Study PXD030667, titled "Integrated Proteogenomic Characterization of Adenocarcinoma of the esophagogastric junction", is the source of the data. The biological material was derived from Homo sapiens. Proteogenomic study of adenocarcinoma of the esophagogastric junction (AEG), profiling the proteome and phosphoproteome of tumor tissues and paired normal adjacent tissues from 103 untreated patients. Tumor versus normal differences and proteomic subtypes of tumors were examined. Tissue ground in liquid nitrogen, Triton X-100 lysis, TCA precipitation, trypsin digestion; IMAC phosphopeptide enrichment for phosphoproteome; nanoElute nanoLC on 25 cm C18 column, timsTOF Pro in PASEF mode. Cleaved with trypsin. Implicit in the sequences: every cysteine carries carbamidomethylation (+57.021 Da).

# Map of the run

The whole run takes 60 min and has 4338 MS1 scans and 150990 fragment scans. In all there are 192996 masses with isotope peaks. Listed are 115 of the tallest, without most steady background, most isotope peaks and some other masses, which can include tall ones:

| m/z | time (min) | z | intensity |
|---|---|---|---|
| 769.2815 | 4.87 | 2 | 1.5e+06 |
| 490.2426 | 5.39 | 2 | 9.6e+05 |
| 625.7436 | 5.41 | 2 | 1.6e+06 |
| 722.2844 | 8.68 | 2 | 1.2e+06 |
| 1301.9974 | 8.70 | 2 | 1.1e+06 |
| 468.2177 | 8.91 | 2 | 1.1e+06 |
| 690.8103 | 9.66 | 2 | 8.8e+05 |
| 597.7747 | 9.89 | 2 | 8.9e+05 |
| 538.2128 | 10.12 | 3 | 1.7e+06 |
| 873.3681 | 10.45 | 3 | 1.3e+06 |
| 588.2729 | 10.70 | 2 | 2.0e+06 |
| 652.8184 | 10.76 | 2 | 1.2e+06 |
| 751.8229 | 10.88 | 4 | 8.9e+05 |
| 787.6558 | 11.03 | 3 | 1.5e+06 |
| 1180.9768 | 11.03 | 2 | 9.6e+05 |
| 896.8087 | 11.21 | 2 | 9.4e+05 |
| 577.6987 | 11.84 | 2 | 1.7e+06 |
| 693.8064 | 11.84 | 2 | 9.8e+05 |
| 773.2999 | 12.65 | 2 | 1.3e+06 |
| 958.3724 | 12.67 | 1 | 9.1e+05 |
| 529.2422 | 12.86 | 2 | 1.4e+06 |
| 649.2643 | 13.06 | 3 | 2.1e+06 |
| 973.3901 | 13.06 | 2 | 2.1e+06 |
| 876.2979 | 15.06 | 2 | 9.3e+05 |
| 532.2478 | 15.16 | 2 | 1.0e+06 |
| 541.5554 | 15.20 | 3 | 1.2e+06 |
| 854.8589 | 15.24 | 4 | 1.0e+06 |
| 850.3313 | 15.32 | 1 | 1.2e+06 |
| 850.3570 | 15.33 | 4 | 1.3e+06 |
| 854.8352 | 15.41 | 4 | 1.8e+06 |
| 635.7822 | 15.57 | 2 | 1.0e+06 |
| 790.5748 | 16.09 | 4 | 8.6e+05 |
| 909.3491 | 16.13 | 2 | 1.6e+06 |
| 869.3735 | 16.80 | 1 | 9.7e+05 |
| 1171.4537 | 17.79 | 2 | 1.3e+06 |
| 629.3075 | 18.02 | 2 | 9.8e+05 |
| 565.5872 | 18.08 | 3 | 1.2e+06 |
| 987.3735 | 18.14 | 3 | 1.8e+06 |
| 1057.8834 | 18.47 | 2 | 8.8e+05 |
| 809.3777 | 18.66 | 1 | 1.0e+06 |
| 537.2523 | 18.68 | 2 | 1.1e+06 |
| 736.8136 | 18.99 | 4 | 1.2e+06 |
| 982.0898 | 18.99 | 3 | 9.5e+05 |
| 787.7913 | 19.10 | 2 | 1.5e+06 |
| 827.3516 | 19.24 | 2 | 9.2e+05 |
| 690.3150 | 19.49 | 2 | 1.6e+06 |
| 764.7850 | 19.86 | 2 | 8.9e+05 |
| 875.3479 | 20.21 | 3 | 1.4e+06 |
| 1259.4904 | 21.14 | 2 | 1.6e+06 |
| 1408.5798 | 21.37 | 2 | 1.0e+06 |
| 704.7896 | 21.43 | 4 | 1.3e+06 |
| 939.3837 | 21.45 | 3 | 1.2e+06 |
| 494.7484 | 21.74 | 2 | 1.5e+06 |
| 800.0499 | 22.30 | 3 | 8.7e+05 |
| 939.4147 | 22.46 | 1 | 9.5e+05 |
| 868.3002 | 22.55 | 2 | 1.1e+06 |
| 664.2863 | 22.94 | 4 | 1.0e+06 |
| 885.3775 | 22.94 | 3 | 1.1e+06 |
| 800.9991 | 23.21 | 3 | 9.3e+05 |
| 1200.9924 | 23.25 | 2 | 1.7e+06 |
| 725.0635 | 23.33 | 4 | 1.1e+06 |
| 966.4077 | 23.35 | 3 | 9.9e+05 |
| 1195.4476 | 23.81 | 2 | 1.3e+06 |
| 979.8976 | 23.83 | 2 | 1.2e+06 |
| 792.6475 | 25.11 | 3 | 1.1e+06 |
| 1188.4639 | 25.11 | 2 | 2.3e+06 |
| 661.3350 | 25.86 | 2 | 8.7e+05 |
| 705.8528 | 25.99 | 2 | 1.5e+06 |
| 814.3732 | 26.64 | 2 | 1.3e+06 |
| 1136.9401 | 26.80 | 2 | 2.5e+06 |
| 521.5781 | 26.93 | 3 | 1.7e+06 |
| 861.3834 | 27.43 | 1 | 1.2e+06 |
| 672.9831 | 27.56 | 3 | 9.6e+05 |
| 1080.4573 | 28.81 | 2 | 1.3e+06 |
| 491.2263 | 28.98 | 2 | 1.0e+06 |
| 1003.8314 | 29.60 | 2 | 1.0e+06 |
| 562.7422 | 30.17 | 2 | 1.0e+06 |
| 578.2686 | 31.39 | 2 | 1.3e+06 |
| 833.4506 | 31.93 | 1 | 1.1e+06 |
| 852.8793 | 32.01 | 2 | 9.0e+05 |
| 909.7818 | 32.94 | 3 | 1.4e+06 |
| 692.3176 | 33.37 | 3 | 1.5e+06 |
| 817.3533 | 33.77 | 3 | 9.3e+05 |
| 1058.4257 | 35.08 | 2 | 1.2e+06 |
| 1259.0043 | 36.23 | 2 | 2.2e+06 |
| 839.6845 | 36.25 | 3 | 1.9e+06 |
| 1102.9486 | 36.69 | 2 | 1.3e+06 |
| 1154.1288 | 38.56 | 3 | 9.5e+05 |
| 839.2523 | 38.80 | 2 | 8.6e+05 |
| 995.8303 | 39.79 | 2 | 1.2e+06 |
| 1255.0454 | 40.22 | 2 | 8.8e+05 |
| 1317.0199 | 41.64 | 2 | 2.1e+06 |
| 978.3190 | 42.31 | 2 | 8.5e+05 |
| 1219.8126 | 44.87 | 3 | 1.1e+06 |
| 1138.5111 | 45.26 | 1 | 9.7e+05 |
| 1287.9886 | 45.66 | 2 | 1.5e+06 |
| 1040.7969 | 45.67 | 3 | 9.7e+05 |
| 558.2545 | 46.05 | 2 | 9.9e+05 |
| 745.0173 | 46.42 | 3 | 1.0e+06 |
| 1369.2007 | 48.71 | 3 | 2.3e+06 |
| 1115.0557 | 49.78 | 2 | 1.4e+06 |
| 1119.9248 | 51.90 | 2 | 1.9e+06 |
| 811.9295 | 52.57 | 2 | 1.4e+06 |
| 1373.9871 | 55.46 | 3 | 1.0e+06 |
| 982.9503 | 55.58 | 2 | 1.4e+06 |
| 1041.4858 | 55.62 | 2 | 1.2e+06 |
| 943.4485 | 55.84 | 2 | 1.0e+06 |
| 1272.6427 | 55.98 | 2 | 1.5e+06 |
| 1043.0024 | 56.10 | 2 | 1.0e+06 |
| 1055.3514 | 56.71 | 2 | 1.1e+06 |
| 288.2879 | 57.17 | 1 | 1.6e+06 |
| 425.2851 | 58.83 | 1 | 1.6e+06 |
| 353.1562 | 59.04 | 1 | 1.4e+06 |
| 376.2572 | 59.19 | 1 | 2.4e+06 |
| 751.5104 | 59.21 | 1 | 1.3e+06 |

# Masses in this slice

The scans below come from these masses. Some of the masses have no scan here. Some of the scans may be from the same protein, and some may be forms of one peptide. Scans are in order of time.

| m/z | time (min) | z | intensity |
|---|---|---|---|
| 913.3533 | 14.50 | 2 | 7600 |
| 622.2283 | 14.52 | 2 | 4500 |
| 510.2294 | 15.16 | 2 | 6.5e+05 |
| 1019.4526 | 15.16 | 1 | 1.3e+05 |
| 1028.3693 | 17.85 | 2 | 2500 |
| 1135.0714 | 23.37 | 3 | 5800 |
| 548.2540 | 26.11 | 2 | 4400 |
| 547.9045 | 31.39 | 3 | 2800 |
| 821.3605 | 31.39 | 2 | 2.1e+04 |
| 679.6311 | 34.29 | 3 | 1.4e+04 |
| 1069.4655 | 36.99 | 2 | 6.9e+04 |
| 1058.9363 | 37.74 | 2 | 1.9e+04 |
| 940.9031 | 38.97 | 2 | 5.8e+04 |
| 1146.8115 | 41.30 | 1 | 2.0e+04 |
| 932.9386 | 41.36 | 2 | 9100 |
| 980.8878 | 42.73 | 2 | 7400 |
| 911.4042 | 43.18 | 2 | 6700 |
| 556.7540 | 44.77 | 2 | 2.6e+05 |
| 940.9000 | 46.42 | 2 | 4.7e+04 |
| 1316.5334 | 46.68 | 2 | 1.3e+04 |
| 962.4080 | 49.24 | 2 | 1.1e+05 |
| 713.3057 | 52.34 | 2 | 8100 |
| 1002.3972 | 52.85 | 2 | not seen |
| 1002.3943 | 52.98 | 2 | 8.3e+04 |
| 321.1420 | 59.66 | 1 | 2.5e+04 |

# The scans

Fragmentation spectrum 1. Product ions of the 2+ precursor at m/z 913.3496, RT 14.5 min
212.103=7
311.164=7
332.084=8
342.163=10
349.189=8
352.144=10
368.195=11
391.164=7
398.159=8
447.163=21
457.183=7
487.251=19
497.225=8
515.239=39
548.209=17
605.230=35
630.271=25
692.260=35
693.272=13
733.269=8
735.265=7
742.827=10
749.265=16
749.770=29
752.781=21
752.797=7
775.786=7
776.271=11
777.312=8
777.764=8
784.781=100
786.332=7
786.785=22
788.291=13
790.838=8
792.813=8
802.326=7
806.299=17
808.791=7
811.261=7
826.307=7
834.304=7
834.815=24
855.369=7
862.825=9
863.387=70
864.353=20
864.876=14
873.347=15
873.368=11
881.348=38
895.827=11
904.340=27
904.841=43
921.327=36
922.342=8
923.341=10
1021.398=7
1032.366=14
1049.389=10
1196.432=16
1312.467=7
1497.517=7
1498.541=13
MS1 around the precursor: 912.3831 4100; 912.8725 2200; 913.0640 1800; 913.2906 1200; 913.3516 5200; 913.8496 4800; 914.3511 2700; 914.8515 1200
Possible identities:
1. TGVAGEDM(ox)QDNSGTY(ph)GK - 99%
Protein: Protein kinase C delta type (PRKCD, Q05655)
Fragment assignments:
447.16 → y3
548.21 → y4
605.23 → y5
692.26 → y6
806.30 → y7
921.33 → y8
1049.39 → y9
1196.43 → y10
1497.52 → y13
749.27 → y13++
784.78 → y14++
834.30 → y15++
862.83 → y16++
515.24 → b6
630.27 → b7
777.31 → b8
788.29 → y7-H2O
1032.37 → y9-NH3
752.78 → y14-CH4SO++
775.79 → y14-H2O++
776.27 → y14-NH3++
368.20 → b5-H2O
487.25 → a6
864.35 → prec-H3PO4++
881.35 → prec-CH4SO++
904.34 → prec-H2O++
904.84 → prec-NH3++
749.77 → y13++ isotope

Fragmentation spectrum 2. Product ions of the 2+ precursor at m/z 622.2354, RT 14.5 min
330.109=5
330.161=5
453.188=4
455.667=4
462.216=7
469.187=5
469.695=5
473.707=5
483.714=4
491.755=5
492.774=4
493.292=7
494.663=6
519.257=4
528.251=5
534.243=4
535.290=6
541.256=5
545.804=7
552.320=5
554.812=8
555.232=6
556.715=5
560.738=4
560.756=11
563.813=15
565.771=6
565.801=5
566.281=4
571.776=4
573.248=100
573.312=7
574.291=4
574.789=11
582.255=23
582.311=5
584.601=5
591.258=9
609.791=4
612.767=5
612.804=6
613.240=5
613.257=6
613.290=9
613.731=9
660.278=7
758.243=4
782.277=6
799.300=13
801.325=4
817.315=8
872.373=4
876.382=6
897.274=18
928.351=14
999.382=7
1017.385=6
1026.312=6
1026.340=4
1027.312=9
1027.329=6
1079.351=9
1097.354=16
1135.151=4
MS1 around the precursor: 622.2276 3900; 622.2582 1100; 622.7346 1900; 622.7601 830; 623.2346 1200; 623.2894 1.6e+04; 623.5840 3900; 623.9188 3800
Possible identities:
1. (pyro)-QSMRS(ph)EDEAK - 95%
Protein: Protein kinase C delta type (PRKCD, Q05655)
Fragment assignments:
462.22 → y4
591.26 → y5
330.11 → b3
897.27 → b7
1026.31 → b8
1097.35 → b9
330.16 → y3-NH3
660.28 → y6-H3PO4
469.19 → b4-NH3
555.23 → b5-H3PO4
799.30 → b7-H3PO4
999.38 → b9-H3PO4
1079.35 → b9-H2O
573.25 → prec-H3PO4++

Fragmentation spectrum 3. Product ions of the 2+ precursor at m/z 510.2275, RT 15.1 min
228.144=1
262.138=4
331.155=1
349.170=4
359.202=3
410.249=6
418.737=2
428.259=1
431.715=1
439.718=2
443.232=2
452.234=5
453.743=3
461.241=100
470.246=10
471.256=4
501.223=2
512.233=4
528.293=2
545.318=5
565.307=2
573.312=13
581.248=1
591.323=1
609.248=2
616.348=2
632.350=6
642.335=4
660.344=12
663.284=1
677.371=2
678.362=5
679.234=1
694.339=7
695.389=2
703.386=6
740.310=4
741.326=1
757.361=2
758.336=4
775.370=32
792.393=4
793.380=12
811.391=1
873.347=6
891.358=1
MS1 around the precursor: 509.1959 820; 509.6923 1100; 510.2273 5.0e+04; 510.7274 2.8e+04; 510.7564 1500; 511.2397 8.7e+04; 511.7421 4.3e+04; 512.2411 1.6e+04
Possible identities:
1. ARLS(ph)YSDK - 95%
2. ARLSYS(ph)DK - 5%
Positional isomers that this scan does not fully resolve.
Protein: Protein kinase C delta type (PRKCD, Q05655)
Fragment assignments under the best match:
262.14 → y2
349.17 → y3
512.23 → y4
679.23 → y5
228.14 → b2
758.34 → b6
873.35 → b7
331.16 → y3-H2O
581.25 → y5-H3PO4
694.34 → y6-H3PO4
410.25 → b4-H3PO4
573.31 → b5-H3PO4
660.34 → b6-H3PO4
740.31 → b6-H2O
775.37 → b7-H3PO4
461.24 → prec-H3PO4++
501.22 → prec-H2O++

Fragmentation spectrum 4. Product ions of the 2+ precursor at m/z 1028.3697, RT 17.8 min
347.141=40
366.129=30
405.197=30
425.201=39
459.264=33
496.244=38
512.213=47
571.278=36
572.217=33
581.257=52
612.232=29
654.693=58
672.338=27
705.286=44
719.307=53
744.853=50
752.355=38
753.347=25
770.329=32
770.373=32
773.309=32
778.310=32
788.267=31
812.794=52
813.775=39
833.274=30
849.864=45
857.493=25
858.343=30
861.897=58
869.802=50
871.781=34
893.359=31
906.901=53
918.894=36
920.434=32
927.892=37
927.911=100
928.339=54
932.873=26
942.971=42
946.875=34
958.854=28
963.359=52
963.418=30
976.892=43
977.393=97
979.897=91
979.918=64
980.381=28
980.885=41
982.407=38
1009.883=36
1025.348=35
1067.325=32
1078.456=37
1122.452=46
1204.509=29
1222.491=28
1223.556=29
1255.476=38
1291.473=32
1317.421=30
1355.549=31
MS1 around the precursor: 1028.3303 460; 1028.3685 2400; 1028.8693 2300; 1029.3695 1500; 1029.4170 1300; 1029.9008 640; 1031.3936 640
Possible identities:
1. ALEQQEAES(ph)DSS(ph)DTEEK - 50%
2. ALEQQEAES(ph)DSSDT(ph)EEK - 20%
3. ALEQQEAES(ph)DS(ph)SDTEEK - 10%
Positional isomers that this scan does not fully resolve.
Protein: Protein MAK16 homolog (MAK16, Q9BXY0), if the peptide is right
Fragment assignments under the best match:
405.20 → y3
788.27 → y6
871.78 → y14++
770.37 → b7
425.20 → b4-NH3
752.36 → b7-H2O
753.35 → b7-NH3

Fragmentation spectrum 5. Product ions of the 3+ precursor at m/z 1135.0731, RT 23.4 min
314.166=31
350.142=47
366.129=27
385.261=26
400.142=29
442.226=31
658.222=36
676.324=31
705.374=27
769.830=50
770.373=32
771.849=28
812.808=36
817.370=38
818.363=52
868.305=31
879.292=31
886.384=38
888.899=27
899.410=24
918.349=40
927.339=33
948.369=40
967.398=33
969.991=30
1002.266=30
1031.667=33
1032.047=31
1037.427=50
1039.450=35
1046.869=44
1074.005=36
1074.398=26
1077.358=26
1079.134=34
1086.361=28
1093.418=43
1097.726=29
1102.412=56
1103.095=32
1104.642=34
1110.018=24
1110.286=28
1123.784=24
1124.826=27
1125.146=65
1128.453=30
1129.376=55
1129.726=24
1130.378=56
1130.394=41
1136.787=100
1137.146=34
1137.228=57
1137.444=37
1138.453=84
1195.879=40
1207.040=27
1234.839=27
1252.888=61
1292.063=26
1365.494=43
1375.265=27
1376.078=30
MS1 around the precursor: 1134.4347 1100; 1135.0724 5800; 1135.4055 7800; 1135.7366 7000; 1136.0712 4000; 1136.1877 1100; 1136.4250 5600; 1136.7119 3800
Possible identities:
1. ALEQQEAESDS(ph)S(ph)DTEEKDDDDDDEEDVGK - 15%
2. ALEQQEAESDS(ph)SDT(ph)EEKDDDDDDEEDVGK - 10%
3. ALEQQEAES(ph)DS(ph)SDTEEKDDDDDDEEDVGK - 5%
4. ALEQQEAESDSS(ph)DT(ph)EEKDDDDDDEEDVGK - 5%
Positional isomers that this scan does not fully resolve.
Protein: Protein MAK16 homolog (MAK16, Q9BXY0), if the peptide is right
Fragment assignments under the best match:
676.32 → y6
927.34 → y16++
1252.89 → y21++
314.17 → b3
442.23 → b4
770.37 → b7
899.41 → b8
868.31 → y15-NH3++
918.35 → y16-H2O++
1102.41 → prec-H3PO4+++
1129.38 → prec-NH3+++

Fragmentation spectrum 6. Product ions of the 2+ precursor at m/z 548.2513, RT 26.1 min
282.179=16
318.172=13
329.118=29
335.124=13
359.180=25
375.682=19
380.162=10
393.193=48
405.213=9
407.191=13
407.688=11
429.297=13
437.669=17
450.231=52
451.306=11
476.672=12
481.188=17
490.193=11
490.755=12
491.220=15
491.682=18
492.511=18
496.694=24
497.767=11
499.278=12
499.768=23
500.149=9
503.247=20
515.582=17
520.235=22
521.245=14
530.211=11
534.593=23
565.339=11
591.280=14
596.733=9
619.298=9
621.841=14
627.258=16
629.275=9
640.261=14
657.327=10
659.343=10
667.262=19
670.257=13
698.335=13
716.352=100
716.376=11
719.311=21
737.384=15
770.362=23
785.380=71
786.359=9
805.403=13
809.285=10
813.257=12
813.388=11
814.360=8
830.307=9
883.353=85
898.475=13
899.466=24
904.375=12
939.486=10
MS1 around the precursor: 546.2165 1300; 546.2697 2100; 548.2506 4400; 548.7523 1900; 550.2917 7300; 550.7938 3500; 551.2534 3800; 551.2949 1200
Possible identities:
1. VLS(ph)PVDSGNK - 99%
Protein: Spectrin beta chain, erythrocytic (SPTB, P11277)
Fragment assignments:
318.17 → y3
405.21 → y4
520.24 → y5
619.30 → y6
716.35 → y7
883.35 → y8
380.16 → b3
698.34 → y7-H2O
785.38 → y8-H3PO4
393.19 → y8-H3PO4++
898.48 → y9-H3PO4
282.18 → b3-H3PO4
737.38 → b8-H3PO4
499.28 → prec-H3PO4++

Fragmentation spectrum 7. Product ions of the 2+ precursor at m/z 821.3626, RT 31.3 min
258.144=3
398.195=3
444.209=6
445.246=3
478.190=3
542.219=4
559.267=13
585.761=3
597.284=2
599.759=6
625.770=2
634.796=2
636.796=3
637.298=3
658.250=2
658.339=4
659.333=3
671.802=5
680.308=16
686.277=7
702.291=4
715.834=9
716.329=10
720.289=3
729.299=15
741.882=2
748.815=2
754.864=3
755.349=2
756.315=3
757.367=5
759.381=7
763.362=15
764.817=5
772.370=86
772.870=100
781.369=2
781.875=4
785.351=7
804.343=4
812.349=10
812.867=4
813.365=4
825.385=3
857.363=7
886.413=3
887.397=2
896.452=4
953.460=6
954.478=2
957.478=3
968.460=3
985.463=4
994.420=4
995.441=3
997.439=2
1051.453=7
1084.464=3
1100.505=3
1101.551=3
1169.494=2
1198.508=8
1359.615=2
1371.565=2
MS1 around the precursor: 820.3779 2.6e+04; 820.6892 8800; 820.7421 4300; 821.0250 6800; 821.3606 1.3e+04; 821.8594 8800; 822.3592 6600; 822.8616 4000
Possible identities:
1. LASGDFGHTVDS(ph)VEK - 99%
Protein: Spectrin beta chain, erythrocytic (SPTB, P11277)
Fragment assignments:
542.22 → y4
756.32 → y6
857.36 → y7
994.42 → y8
1051.45 → y9
1198.51 → y10
599.76 → y10++
729.30 → y13++
764.82 → y14++
444.21 → b5
785.35 → b8
886.41 → b9
985.46 → b10
1100.51 → b11
258.14 → y2-H2O
559.27 → y5-H3PO4
658.34 → y6-H3PO4
759.38 → y7-H3PO4
896.45 → y8-H3PO4
953.46 → y9-H3PO4
636.80 → y12-H3PO4++
1359.62 → y13-H3PO4
680.31 → y13-H3PO4++
720.29 → y13-H2O++
715.83 → y14-H3PO4++
634.80 → b13-H3PO4++
957.48 → a10
772.37 → prec-H3PO4++
812.35 → prec-H2O++
637.30 → y12-H3PO4++ isotope
772.87 → prec-H3PO4++ isotope

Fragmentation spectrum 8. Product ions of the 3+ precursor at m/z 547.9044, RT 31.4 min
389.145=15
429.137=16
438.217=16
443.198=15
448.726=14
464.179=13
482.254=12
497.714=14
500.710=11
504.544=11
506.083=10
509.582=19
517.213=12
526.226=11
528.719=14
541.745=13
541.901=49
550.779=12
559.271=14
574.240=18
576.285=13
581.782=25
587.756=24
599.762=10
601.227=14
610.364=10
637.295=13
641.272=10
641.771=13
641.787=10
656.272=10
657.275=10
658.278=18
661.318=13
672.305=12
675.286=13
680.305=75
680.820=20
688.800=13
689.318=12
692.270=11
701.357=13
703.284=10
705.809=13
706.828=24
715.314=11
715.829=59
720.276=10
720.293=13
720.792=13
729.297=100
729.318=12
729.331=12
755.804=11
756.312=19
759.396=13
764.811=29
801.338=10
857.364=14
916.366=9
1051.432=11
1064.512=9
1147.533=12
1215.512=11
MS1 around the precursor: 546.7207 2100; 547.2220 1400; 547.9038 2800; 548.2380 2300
The same neutral mass as scan 7, in a different charge state and at about the same time. The peaks in common include that scan's y6, y7, y9, y10++, y13++ and y14++.
Possible identities:
1. LASGDFGHTVDS(ph)VEK - 95%
Protein: Spectrin beta chain, erythrocytic (SPTB, P11277)
Fragment assignments:
756.31 → y6
857.36 → y7
497.71 → y8++
1051.43 → y9
526.23 → y9++
599.76 → y10++
657.28 → y11++
729.30 → y13++
764.81 → y14++
559.27 → y5-H3PO4
759.40 → y7-H3PO4
448.73 → y8-H3PO4++
517.21 → y9-H2O++
550.78 → y10-H3PO4++
680.31 → y13-H3PO4++
720.29 → y13-H2O++
720.79 → y13-NH3++
715.83 → y14-H3PO4++
755.80 → y14-H2O++
541.75 → b11-H2O++
541.90 → prec-H2O+++
443.20 → int FGHT

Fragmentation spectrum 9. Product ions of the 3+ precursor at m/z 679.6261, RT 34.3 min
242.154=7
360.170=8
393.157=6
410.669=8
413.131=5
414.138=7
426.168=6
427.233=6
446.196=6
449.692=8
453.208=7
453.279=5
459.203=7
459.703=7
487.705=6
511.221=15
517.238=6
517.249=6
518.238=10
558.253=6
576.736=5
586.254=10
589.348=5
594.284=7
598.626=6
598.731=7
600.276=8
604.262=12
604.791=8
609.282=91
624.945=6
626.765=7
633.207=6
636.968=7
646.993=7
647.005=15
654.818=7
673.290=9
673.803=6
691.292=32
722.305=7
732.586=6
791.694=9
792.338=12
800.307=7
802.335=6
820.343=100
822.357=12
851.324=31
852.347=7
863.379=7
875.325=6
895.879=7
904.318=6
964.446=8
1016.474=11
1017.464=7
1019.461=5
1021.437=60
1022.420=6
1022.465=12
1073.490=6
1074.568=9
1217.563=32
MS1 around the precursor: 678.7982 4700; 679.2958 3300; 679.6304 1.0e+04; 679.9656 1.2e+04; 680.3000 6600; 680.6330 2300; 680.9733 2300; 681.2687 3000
Possible identities:
1. RSDSASSEPVGIY(ph)QGFEK - 99%
Protein: Protein kinase C delta type (PRKCD, Q05655)
Fragment assignments:
851.32 → y6
426.17 → y6++
1021.44 → y8
511.22 → y8++
1217.56 → y10
609.28 → y10++
673.80 → y11++
446.20 → b4
517.24 → b5
604.26 → b6
691.29 → b7
820.34 → b8
410.67 → b8++
459.20 → b9++
1016.47 → b10
1073.49 → b11
600.28 → y10-H2O++
586.25 → b6-H2O
673.29 → b7-H2O
802.34 → b8-H2O
414.14 → int GIY(ph)
459.70 → b9++ isotope

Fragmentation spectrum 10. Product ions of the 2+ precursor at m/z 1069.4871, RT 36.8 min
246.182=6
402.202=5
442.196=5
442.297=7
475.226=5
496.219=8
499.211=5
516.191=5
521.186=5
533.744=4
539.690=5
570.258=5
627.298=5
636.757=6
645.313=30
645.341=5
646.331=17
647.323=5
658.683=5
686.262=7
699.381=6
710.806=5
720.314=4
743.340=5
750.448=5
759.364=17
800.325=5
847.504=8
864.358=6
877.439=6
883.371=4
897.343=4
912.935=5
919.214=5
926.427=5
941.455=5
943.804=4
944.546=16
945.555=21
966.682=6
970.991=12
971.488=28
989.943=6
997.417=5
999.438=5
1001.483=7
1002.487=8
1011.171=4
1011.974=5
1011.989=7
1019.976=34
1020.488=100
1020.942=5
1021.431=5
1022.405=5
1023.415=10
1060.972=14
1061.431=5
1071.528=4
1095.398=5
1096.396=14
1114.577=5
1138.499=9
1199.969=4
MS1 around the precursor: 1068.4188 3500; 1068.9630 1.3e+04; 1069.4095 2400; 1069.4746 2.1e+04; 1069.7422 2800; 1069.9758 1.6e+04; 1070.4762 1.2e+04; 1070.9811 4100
Possible identities:
1. RDTQS(ph)NELIEINPQSEGK - 75%
2. RDT(ph)QSNELIEINPQSEGK - 15%
Positional isomers that this scan does not fully resolve.
Protein: Collagen alpha-1(XVI) chain (COL16A1, Q07092)
Fragment assignments under the best match:
645.31 → y6
759.36 → y7
1001.48 → y9
1114.58 → y10
402.20 → y4-H2O
627.30 → y6-H2O
570.26 → b5-H3PO4
926.43 → b8-H3PO4
1020.49 → prec-H3PO4++
1060.97 → prec-NH3++
442.20 → int PQSE
499.21 → int PQSEG
1002.49 → y9 isotope

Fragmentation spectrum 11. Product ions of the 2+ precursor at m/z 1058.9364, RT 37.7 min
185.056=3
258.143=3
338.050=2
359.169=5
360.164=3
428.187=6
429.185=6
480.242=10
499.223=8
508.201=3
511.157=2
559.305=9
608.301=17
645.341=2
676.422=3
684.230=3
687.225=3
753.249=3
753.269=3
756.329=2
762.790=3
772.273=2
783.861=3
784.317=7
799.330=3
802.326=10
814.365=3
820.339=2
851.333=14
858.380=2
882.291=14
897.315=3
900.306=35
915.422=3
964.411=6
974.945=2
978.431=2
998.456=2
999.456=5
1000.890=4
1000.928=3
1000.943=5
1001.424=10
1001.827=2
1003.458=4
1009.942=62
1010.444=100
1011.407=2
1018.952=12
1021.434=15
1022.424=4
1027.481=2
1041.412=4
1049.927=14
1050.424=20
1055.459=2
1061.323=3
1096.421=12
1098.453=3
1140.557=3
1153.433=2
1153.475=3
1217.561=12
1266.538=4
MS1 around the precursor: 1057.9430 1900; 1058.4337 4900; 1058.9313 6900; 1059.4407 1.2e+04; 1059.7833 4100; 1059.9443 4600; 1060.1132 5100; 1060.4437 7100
Compared with scan 9, the neutral mass is about 80.00 Da heavier. Shared peaks include scan 9's y6, y8 and y10.
Possible identities:
1. RSDS(ph)ASSEPVGIY(ph)QGFEK - 90%
2. RSDSAS(ph)SEPVGIY(ph)QGFEK - 5%
Positional isomers that this scan does not fully resolve.
Protein: Protein kinase C delta type (PRKCD, Q05655)
Fragment assignments under the best match:
480.24 → y4
608.30 → y5
851.33 → y6
964.41 → y7
1021.43 → y8
1217.56 → y10
359.17 → b3
684.23 → b6
900.31 → b8
1096.42 → b10
1153.43 → b11
1266.54 → b12
258.14 → y2-H2O
428.19 → b4-H3PO4
499.22 → b5-H3PO4
753.25 → b7-H2O
802.33 → b8-H3PO4
882.29 → b8-H2O
998.46 → b10-H3PO4
1055.46 → b11-H3PO4
1009.94 → prec-H3PO4++
1049.93 → prec-H2O++
1050.42 → prec-NH3++
1010.44 → prec-H3PO4++ isotope

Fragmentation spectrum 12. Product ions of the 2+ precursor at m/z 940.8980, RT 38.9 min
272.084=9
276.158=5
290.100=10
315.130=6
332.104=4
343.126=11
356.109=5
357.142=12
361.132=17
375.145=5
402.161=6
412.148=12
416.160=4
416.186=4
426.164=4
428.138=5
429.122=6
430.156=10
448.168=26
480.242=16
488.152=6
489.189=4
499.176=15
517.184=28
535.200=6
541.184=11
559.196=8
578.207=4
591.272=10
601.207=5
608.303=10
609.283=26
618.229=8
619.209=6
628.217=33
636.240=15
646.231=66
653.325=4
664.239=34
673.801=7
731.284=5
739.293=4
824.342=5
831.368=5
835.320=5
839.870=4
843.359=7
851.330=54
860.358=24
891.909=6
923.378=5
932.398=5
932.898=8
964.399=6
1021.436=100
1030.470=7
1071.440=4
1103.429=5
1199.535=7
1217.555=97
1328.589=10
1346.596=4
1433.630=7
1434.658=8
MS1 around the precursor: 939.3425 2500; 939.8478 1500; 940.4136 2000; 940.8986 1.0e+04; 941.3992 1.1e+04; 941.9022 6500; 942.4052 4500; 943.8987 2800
Relative to scan 9, this peptide measures about 156.08 Da lighter. Shared peaks include scan 9's y6, y8, y10, y10++ and y11++.
Possible identities:
1. SDSASSEPVGIY(ph)QGFEK - 99%
Protein: Protein kinase C delta type (PRKCD, Q05655)
Fragment assignments:
276.16 → y2
480.24 → y4
608.30 → y5
851.33 → y6
964.40 → y7
1021.44 → y8
1217.56 → y10
609.28 → y10++
1346.60 → y11
673.80 → y11++
1433.63 → y12
839.87 → y15++
290.10 → b3
361.13 → b4
448.17 → b5
535.20 → b6
664.24 → b7
860.36 → b9
1030.47 → b11
591.27 → y5-NH3
1199.54 → y10-H2O
1328.59 → y11-H2O
831.37 → y15-NH3++
272.08 → b3-H2O
343.13 → b4-H2O
430.16 → b5-H2O
517.18 → b6-H2O
646.23 → b7-H2O
891.91 → prec-H3PO4++
932.40 → prec-NH3++
932.90 → prec-NH3++ isotope

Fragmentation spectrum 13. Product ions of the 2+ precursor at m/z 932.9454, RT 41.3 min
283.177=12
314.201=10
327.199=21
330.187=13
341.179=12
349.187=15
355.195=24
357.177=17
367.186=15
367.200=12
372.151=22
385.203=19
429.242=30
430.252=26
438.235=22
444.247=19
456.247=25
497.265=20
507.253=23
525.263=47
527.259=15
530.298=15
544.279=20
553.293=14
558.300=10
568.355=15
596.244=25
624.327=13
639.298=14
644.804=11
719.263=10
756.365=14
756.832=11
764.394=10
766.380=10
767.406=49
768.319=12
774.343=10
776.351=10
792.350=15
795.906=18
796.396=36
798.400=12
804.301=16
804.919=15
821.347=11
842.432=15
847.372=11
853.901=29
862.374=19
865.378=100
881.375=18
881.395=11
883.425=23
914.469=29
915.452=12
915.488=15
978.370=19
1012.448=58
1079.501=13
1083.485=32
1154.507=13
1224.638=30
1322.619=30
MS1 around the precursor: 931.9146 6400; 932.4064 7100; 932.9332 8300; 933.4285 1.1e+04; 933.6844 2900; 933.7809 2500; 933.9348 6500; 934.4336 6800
Possible identities:
1. ASPVTSPAAAFPTAS(ph)PANK - 98%
Protein: Bromodomain adjacent to zinc finger domain protein 2A (BAZ2A, Q9UIF9)
Fragment assignments:
429.24 → y4
596.24 → y5
768.32 → y7
865.38 → y8
1012.45 → y9
1083.49 → y10
1154.51 → y11
1322.62 → y13
853.90 → y17++
355.20 → b4
456.25 → b5
767.41 → y8-H3PO4
847.37 → y8-H2O
914.47 → y9-H3PO4
1224.64 → y13-H3PO4
804.92 → y17-H3PO4++
438.24 → b5-H2O
525.26 → b6-H2O
764.39 → b9-H2O
327.20 → a4
357.18 → int TSPA
553.29 → int PVTSPA

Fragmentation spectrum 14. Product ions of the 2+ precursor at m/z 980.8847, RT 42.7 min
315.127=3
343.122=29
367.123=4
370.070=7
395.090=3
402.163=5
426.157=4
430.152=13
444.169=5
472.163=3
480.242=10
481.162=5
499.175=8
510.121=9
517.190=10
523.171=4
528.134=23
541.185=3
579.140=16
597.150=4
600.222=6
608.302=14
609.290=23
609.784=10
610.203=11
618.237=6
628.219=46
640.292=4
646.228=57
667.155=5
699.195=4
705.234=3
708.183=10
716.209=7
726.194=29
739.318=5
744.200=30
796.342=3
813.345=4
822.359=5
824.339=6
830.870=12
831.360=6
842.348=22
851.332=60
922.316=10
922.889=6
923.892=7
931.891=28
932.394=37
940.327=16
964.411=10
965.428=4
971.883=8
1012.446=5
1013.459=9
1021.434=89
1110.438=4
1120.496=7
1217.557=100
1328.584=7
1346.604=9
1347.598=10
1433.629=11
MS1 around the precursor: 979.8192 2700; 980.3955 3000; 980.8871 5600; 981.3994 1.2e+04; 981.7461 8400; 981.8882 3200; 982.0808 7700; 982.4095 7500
Relative to scan 12, this peptide measures about 79.97 Da heavier. The peaks in common include that scan's y5, y6, y7, y8, y10, y10++, y11 and y12. Shifted by that mass: scan 12's b3 to 370.07, b5 to 528.13, b7 to 744.20, b9 to 940.33, b11 to 1110.44.
Possible identities:
1. SDS(ph)ASSEPVGIY(ph)QGFEK - 75%
2. S(ph)DSASSEPVGIY(ph)QGFEK - 20%
3. SDSAS(ph)SEPVGIY(ph)QGFEK - 5%
Positional isomers that this scan does not fully resolve.
Protein: Protein kinase C delta type (PRKCD, Q05655)
Fragment assignments under the best match:
480.24 → y4
608.30 → y5
851.33 → y6
964.41 → y7
1021.43 → y8
1120.50 → y9
1217.56 → y10
609.29 → y10++
1346.60 → y11
1433.63 → y12
796.34 → y14++
370.07 → b3
528.13 → b5
744.20 → b7
940.33 → b9
1110.44 → b11
1328.58 → y11-H2O
830.87 → y15-H3PO4++
343.12 → b4-H3PO4
430.15 → b5-H3PO4
510.12 → b5-H2O
517.19 → b6-H3PO4
597.15 → b6-H2O
646.23 → b7-H3PO4
726.19 → b7-H2O
842.35 → b9-H3PO4
922.32 → b9-H2O
1012.45 → b11-H3PO4
716.21 → a7
931.89 → prec-H3PO4++
971.88 → prec-H2O++
932.39 → prec-H3PO4++ isotope
1347.60 → y11 isotope

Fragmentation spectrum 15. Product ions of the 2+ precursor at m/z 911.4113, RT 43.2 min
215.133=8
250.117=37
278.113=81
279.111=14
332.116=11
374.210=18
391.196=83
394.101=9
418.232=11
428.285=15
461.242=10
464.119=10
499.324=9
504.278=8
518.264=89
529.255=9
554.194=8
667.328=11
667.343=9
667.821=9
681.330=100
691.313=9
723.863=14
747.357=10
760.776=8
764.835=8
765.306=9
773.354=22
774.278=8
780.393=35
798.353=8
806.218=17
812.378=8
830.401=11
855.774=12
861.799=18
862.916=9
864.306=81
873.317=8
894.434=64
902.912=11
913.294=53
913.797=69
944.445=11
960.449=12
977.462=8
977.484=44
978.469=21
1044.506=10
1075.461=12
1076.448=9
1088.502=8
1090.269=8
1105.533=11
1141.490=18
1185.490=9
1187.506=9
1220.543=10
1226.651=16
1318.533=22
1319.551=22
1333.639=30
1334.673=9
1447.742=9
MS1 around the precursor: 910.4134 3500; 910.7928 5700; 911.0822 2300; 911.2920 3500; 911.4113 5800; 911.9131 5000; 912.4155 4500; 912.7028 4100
Possible identities:
1. NYILDQT(ph)NVYGSAQR - 99%
Protein: Heterogeneous nuclear ribonucleoprotein U-like protein 1 (HNRNPUL1, Q9BUJ2)
Fragment assignments:
374.21 → y3
461.24 → y4
518.26 → y5
681.33 → y6
780.39 → y7
894.43 → y8
1075.46 → y9
1318.53 → y11
278.11 → b2
391.20 → b3
504.28 → b4
747.36 → b6
1141.49 → b9
977.48 → y9-H3PO4
1105.53 → y10-H3PO4
1185.49 → y10-H2O
1220.54 → y11-H3PO4
1333.64 → y12-H3PO4
667.33 → y12-H3PO4++
723.86 → y13-H3PO4++
830.40 → b7-H3PO4
944.45 → b8-H3PO4
250.12 → a2

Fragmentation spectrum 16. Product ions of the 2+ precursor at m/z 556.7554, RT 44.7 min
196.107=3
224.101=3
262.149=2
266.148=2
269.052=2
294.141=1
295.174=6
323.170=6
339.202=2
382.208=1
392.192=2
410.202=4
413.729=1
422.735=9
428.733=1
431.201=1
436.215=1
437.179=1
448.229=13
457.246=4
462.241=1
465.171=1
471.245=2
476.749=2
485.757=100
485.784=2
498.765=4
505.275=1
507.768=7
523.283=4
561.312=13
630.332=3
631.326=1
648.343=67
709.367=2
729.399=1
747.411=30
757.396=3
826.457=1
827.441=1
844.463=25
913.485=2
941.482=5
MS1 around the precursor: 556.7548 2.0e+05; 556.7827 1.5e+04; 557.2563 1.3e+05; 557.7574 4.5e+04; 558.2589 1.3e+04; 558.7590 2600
Possible identities:
1. TS(ph)PVSLWSR - 98%
Protein: Spectrin beta chain, erythrocytic (SPTB, P11277)
Fragment assignments:
262.15 → y2
448.23 → y3
561.31 → y4
648.34 → y5
747.41 → y6
844.46 → y7
422.74 → y7++
269.05 → b2
465.17 → b4
431.20 → y3-NH3
630.33 → y5-H2O
729.40 → y6-H2O
826.46 → y7-H2O
827.44 → y7-NH3
413.73 → y7-H2O++
913.49 → y8-H3PO4
457.25 → y8-H3PO4++
437.18 → a4
507.77 → prec-H3PO4++

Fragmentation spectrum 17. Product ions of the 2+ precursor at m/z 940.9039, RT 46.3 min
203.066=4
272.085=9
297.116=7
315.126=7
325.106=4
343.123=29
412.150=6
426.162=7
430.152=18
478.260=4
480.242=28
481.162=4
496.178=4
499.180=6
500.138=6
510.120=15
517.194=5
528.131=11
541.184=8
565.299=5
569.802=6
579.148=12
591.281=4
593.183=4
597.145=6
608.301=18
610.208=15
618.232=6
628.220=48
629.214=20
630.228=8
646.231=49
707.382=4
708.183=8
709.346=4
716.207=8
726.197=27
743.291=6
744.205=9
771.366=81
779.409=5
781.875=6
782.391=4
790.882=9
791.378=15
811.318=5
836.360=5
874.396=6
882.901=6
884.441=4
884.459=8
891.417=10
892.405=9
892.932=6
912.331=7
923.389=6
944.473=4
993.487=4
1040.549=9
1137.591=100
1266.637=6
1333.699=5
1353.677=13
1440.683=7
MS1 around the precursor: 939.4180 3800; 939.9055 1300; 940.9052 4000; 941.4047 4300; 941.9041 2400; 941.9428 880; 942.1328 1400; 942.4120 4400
Possible identities:
1. SDS(ph)ASSEPVGIYQGFEK - 90%
2. S(ph)DSASSEPVGIYQGFEK - 5%
Positional isomers that this scan does not fully resolve.
Protein: Protein kinase C delta type (PRKCD, Q05655)
Fragment assignments under the best match:
480.24 → y4
608.30 → y5
771.37 → y6
884.46 → y7
1040.55 → y9
1137.59 → y10
1266.64 → y11
1353.68 → y12
1440.68 → y13
203.07 → b2
528.13 → b5
744.21 → b7
591.28 → y5-NH3
790.88 → y15-H3PO4++
272.09 → b3-H3PO4
343.12 → b4-H3PO4
430.15 → b5-H3PO4
510.12 → b5-H2O
517.19 → b6-H3PO4
597.15 → b6-H2O
646.23 → b7-H3PO4
726.20 → b7-H2O
743.29 → b8-H3PO4
500.14 → a5
716.21 → a7
791.38 → y15-H3PO4++ isotope

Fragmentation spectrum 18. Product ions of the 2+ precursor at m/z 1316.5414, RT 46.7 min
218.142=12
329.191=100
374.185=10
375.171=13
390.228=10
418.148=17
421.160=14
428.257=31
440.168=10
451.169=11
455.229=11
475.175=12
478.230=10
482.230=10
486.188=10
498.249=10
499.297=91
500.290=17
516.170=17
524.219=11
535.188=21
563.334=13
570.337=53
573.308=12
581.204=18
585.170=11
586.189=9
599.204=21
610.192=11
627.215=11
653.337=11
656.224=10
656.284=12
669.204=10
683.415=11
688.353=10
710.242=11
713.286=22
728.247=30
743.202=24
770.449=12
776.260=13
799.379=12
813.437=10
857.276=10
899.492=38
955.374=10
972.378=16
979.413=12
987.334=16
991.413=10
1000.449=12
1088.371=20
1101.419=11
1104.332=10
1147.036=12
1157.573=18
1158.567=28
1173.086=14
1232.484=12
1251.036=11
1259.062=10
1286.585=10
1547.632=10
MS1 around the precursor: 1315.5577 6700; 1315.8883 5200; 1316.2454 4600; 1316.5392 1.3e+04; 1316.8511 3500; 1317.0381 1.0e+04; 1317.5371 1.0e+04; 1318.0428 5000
Possible identities:
1. IMEETS(ph)GMEEEEEEESIAAVPGR - 60%
2. IMEET(ph)SGMEEEEEEESIAAVPGR - 30%
Positional isomers that this scan does not fully resolve.
Protein: Bromodomain adjacent to zinc finger domain protein 2A (BAZ2A, Q9UIF9)
Fragment assignments under the best match:
329.19 → y3
428.26 → y4
499.30 → y5
570.34 → y6
683.42 → y7
770.45 → y8
899.49 → y9
1157.57 → y11
1088.37 → b9

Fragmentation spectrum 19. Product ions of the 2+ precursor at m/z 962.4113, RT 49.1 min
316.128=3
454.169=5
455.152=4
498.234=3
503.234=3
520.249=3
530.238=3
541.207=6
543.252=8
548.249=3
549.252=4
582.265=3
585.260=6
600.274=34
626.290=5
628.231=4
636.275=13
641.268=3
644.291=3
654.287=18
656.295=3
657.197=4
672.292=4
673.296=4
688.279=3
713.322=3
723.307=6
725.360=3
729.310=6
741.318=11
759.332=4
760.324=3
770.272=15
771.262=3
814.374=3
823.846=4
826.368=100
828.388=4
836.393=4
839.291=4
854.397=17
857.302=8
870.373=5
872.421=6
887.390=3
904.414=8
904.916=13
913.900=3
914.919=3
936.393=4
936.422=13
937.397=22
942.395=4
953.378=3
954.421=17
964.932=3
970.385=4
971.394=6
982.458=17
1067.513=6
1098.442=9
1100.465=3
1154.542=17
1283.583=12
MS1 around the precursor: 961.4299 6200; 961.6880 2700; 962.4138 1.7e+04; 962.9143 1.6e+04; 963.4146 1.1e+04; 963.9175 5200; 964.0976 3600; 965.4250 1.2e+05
Possible identities:
1. LS(ph)SSWESLQPEPSHPY - 40%
2. LSSS(ph)WESLQPEPSHPY - 35%
3. LSS(ph)SWESLQPEPSHPY - 25%
Positional isomers that this scan does not fully resolve.
Protein: Spectrin beta chain, erythrocytic (SPTB, P11277)
Fragment assignments under the best match:
600.27 → y5
729.31 → y6
826.37 → y7
954.42 → y8
1067.51 → y9
1154.54 → y10
1283.58 → y11
455.15 → b4
770.27 → b6
857.30 → b7
970.39 → b8
1098.44 → b9
582.27 → y5-H2O
936.42 → y8-H2O
937.40 → y8-NH3
543.25 → b5-H3PO4
672.29 → b6-H3PO4
759.33 → b7-H3PO4
839.29 → b7-H2O
942.40 → a8
316.13 → int WE

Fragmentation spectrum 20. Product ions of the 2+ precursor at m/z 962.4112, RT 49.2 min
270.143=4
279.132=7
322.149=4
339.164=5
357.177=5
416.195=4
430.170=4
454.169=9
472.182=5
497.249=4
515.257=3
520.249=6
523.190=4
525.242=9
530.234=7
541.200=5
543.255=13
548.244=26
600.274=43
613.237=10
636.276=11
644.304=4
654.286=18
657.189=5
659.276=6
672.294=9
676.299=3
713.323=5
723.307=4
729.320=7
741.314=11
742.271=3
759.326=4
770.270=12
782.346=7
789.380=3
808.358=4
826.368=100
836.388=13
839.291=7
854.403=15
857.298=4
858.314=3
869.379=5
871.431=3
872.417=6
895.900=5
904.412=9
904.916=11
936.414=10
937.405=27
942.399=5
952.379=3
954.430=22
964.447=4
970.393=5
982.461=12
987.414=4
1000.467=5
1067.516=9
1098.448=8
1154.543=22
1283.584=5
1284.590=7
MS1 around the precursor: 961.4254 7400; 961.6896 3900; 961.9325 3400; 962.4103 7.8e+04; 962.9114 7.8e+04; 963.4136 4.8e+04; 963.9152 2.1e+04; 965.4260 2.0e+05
Possible identities:
1. LSSS(ph)WESLQPEPSHPY - 40%
2. LS(ph)SSWESLQPEPSHPY - 30%
3. LSS(ph)SWESLQPEPSHPY - 30%
Positional isomers that this scan does not fully resolve.
Protein: Spectrin beta chain, erythrocytic (SPTB, P11277)
Fragment assignments under the best match:
279.13 → y2
416.20 → y3
600.27 → y5
729.32 → y6
826.37 → y7
954.43 → y8
1067.52 → y9
1154.54 → y10
1283.58 → y11
770.27 → b6
857.30 → b7
970.39 → b8
1098.45 → b9
808.36 → y7-H2O
936.41 → y8-H2O
937.41 → y8-NH3
270.14 → b3-H2O
357.18 → b4-H3PO4
543.26 → b5-H3PO4
672.29 → b6-H3PO4
759.33 → b7-H3PO4
839.29 → b7-H2O
872.42 → b8-H3PO4
952.38 → b8-H2O
1000.47 → b9-H3PO4
942.40 → a8
322.15 → int PSH
548.24 → int PEPSH
1284.59 → y11 isotope

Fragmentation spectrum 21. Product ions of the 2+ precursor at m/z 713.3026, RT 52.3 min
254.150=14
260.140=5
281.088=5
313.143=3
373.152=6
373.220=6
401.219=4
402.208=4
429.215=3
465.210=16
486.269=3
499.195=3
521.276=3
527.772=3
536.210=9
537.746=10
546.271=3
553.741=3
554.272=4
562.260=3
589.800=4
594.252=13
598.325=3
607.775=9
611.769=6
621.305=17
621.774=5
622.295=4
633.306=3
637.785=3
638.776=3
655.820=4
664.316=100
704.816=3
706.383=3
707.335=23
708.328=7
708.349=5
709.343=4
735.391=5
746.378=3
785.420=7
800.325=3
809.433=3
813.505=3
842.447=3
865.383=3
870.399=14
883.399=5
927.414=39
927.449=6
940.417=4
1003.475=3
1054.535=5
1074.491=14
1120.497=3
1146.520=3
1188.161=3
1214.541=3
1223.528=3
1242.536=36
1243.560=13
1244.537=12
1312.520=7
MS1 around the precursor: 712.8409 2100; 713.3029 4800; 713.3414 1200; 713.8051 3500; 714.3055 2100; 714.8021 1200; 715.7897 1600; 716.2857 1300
Possible identities:
1. IS(ph)AFGYLECSAK - 99%
Protein: Rho-related GTP-binding protein RhoC (RHOC, P08134)
Fragment assignments:
465.21 → y4
594.25 → y5
707.34 → y6
870.40 → y7
927.41 → y8
1074.49 → y9
537.75 → y9++
1312.52 → y11
281.09 → b2
499.20 → b4
1214.54 → y11-H3PO4
607.78 → y11-H3PO4++
254.15 → b3-H3PO4
401.22 → b4-H3PO4
621.31 → b6-H3PO4
664.32 → prec-H3PO4++

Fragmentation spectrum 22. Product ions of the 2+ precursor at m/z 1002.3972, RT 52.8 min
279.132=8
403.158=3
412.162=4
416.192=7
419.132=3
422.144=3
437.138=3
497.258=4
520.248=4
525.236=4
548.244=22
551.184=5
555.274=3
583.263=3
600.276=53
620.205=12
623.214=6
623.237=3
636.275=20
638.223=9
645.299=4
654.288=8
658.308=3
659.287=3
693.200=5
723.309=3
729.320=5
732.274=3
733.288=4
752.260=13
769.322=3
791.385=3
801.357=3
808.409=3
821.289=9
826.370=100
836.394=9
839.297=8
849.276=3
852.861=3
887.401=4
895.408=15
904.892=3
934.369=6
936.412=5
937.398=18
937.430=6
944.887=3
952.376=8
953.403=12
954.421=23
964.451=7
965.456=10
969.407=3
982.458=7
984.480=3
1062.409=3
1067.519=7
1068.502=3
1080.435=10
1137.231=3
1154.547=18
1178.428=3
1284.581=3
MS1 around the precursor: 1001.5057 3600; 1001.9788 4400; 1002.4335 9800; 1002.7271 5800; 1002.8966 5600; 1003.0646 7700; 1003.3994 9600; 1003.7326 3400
Possible identities:
1. LS(ph)SS(ph)WESLQPEPSHPY - 50%
2. LSS(ph)S(ph)WESLQPEPSHPY - 30%
3. LS(ph)S(ph)SWESLQPEPSHPY - 15%
Positional isomers that this scan does not fully resolve.
Protein: Spectrin beta chain, erythrocytic (SPTB, P11277)
Fragment assignments under the best match:
279.13 → y2
416.19 → y3
600.28 → y5
729.32 → y6
826.37 → y7
954.42 → y8
1067.52 → y9
1154.55 → y10
1178.43 → b9
936.41 → y8-H2O
937.40 → y8-NH3
437.14 → b4-H3PO4
623.21 → b5-H3PO4
752.26 → b6-H3PO4
839.30 → b7-H3PO4
952.38 → b8-H3PO4
1080.44 → b9-H3PO4
953.40 → prec-H3PO4++
403.16 → int WES
548.24 → int PEPSH
645.30 → int PEPSHP

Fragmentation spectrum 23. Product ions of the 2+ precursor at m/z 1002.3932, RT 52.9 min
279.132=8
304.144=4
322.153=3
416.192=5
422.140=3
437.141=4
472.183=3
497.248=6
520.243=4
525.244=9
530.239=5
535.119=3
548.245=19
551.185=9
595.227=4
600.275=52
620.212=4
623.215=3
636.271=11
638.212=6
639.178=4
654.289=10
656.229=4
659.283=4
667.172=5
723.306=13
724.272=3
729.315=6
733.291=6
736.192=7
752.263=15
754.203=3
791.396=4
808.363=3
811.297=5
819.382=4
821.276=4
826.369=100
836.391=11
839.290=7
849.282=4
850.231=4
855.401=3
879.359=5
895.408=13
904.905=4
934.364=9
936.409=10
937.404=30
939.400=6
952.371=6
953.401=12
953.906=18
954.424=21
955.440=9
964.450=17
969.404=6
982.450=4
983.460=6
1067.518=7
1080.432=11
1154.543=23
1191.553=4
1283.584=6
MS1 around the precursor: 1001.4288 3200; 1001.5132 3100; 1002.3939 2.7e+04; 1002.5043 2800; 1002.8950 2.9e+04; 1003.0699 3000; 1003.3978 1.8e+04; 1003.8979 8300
Possible identities:
1. LS(ph)SS(ph)WESLQPEPSHPY - 55%
2. LS(ph)S(ph)SWESLQPEPSHPY - 25%
3. LSS(ph)S(ph)WESLQPEPSHPY - 20%
Positional isomers that this scan does not fully resolve.
Protein: Spectrin beta chain, erythrocytic (SPTB, P11277)
Fragment assignments under the best match:
279.13 → y2
416.19 → y3
600.28 → y5
729.32 → y6
826.37 → y7
954.42 → y8
1067.52 → y9
1154.54 → y10
1283.58 → y11
535.12 → b4
850.23 → b6
808.36 → y7-H2O
936.41 → y8-H2O
937.40 → y8-NH3
437.14 → b4-H3PO4
623.22 → b5-H3PO4
752.26 → b6-H3PO4
839.29 → b7-H3PO4
952.37 → b8-H3PO4
1080.43 → b9-H3PO4
953.40 → prec-H3PO4++
548.25 → int PEPSH
953.91 → prec-H3PO4++ isotope

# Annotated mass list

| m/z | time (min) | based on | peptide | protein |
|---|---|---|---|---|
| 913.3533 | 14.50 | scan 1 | TGVAGEDM(ox)QDNSGTY(ph)GK | PRKCD |
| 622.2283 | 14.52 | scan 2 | (pyro)-QSMRS(ph)EDEAK | PRKCD |
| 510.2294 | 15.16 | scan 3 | ARLS(ph)YSDK (site uncertain) | PRKCD |
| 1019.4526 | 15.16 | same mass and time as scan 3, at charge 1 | ARLS(ph)YSDK (site uncertain) | PRKCD |
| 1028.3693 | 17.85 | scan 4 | ALEQQEAES(ph)DSS(ph)DTEEK (only a guess) | MAK16, if the peptide is right |
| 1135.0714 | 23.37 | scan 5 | ALEQQEAESDS(ph)S(ph)DTEEKDDDDDDEEDVGK (only a guess) | MAK16, if the peptide is right |
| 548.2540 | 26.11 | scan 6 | VLS(ph)PVDSGNK | SPTB |
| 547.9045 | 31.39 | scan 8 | LASGDFGHTVDS(ph)VEK | SPTB |
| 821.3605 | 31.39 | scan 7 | LASGDFGHTVDS(ph)VEK | SPTB |
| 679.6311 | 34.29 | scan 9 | RSDSASSEPVGIY(ph)QGFEK | PRKCD |
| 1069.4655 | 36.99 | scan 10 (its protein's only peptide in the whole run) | RDTQS(ph)NELIEINPQSEGK (site uncertain) | COL16A1 (rests on one peptide) |
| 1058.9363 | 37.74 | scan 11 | RSDS(ph)ASSEPVGIY(ph)QGFEK (site uncertain) | PRKCD |
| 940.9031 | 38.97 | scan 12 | SDSASSEPVGIY(ph)QGFEK | PRKCD |
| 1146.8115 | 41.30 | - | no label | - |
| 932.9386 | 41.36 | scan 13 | ASPVTSPAAAFPTAS(ph)PANK | BAZ2A |
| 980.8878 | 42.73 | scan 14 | SDS(ph)ASSEPVGIY(ph)QGFEK (site uncertain) | PRKCD |
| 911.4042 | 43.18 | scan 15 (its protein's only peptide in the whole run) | NYILDQT(ph)NVYGSAQR | HNRNPUL1 (rests on one peptide) |
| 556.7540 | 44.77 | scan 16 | TS(ph)PVSLWSR | SPTB |
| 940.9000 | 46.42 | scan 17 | SDS(ph)ASSEPVGIYQGFEK (site uncertain) | PRKCD |
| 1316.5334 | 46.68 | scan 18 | IMEETS(ph)GMEEEEEEESIAAVPGR (site uncertain) | BAZ2A |
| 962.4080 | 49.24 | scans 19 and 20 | LSSS(ph)WESLQPEPSHPY (site uncertain) | SPTB |
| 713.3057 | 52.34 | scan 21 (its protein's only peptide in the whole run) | IS(ph)AFGYLECSAK | RHOC (rests on one peptide) |
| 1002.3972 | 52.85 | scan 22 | LS(ph)SS(ph)WESLQPEPSHPY (site uncertain) | SPTB |
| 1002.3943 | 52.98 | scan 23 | LS(ph)SS(ph)WESLQPEPSHPY (site uncertain) | SPTB |
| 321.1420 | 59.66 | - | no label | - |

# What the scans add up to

- Scans 1, 2, 3, 9, 11, 12, 14 and 17: 5 peptides of Protein kinase C delta type (PRKCD, Q05655). These scans cover residues 129-138, 301-318, 320-336 and 642-649 of its 676 residues.
- Scans 6, 7, 8, 16, 19, 20, 22 and 23: 4 peptides of Spectrin beta chain, erythrocytic (SPTB, P11277). These scans cover residues 1224-1233, 2032-2046 and 2113-2137 of its 2137 residues.
- Scans 13 and 18: 2 peptides of Bromodomain adjacent to zinc finger domain protein 2A (BAZ2A, Q9UIF9). These scans cover residues 495-513 and 1046-1068 of its 1905 residues.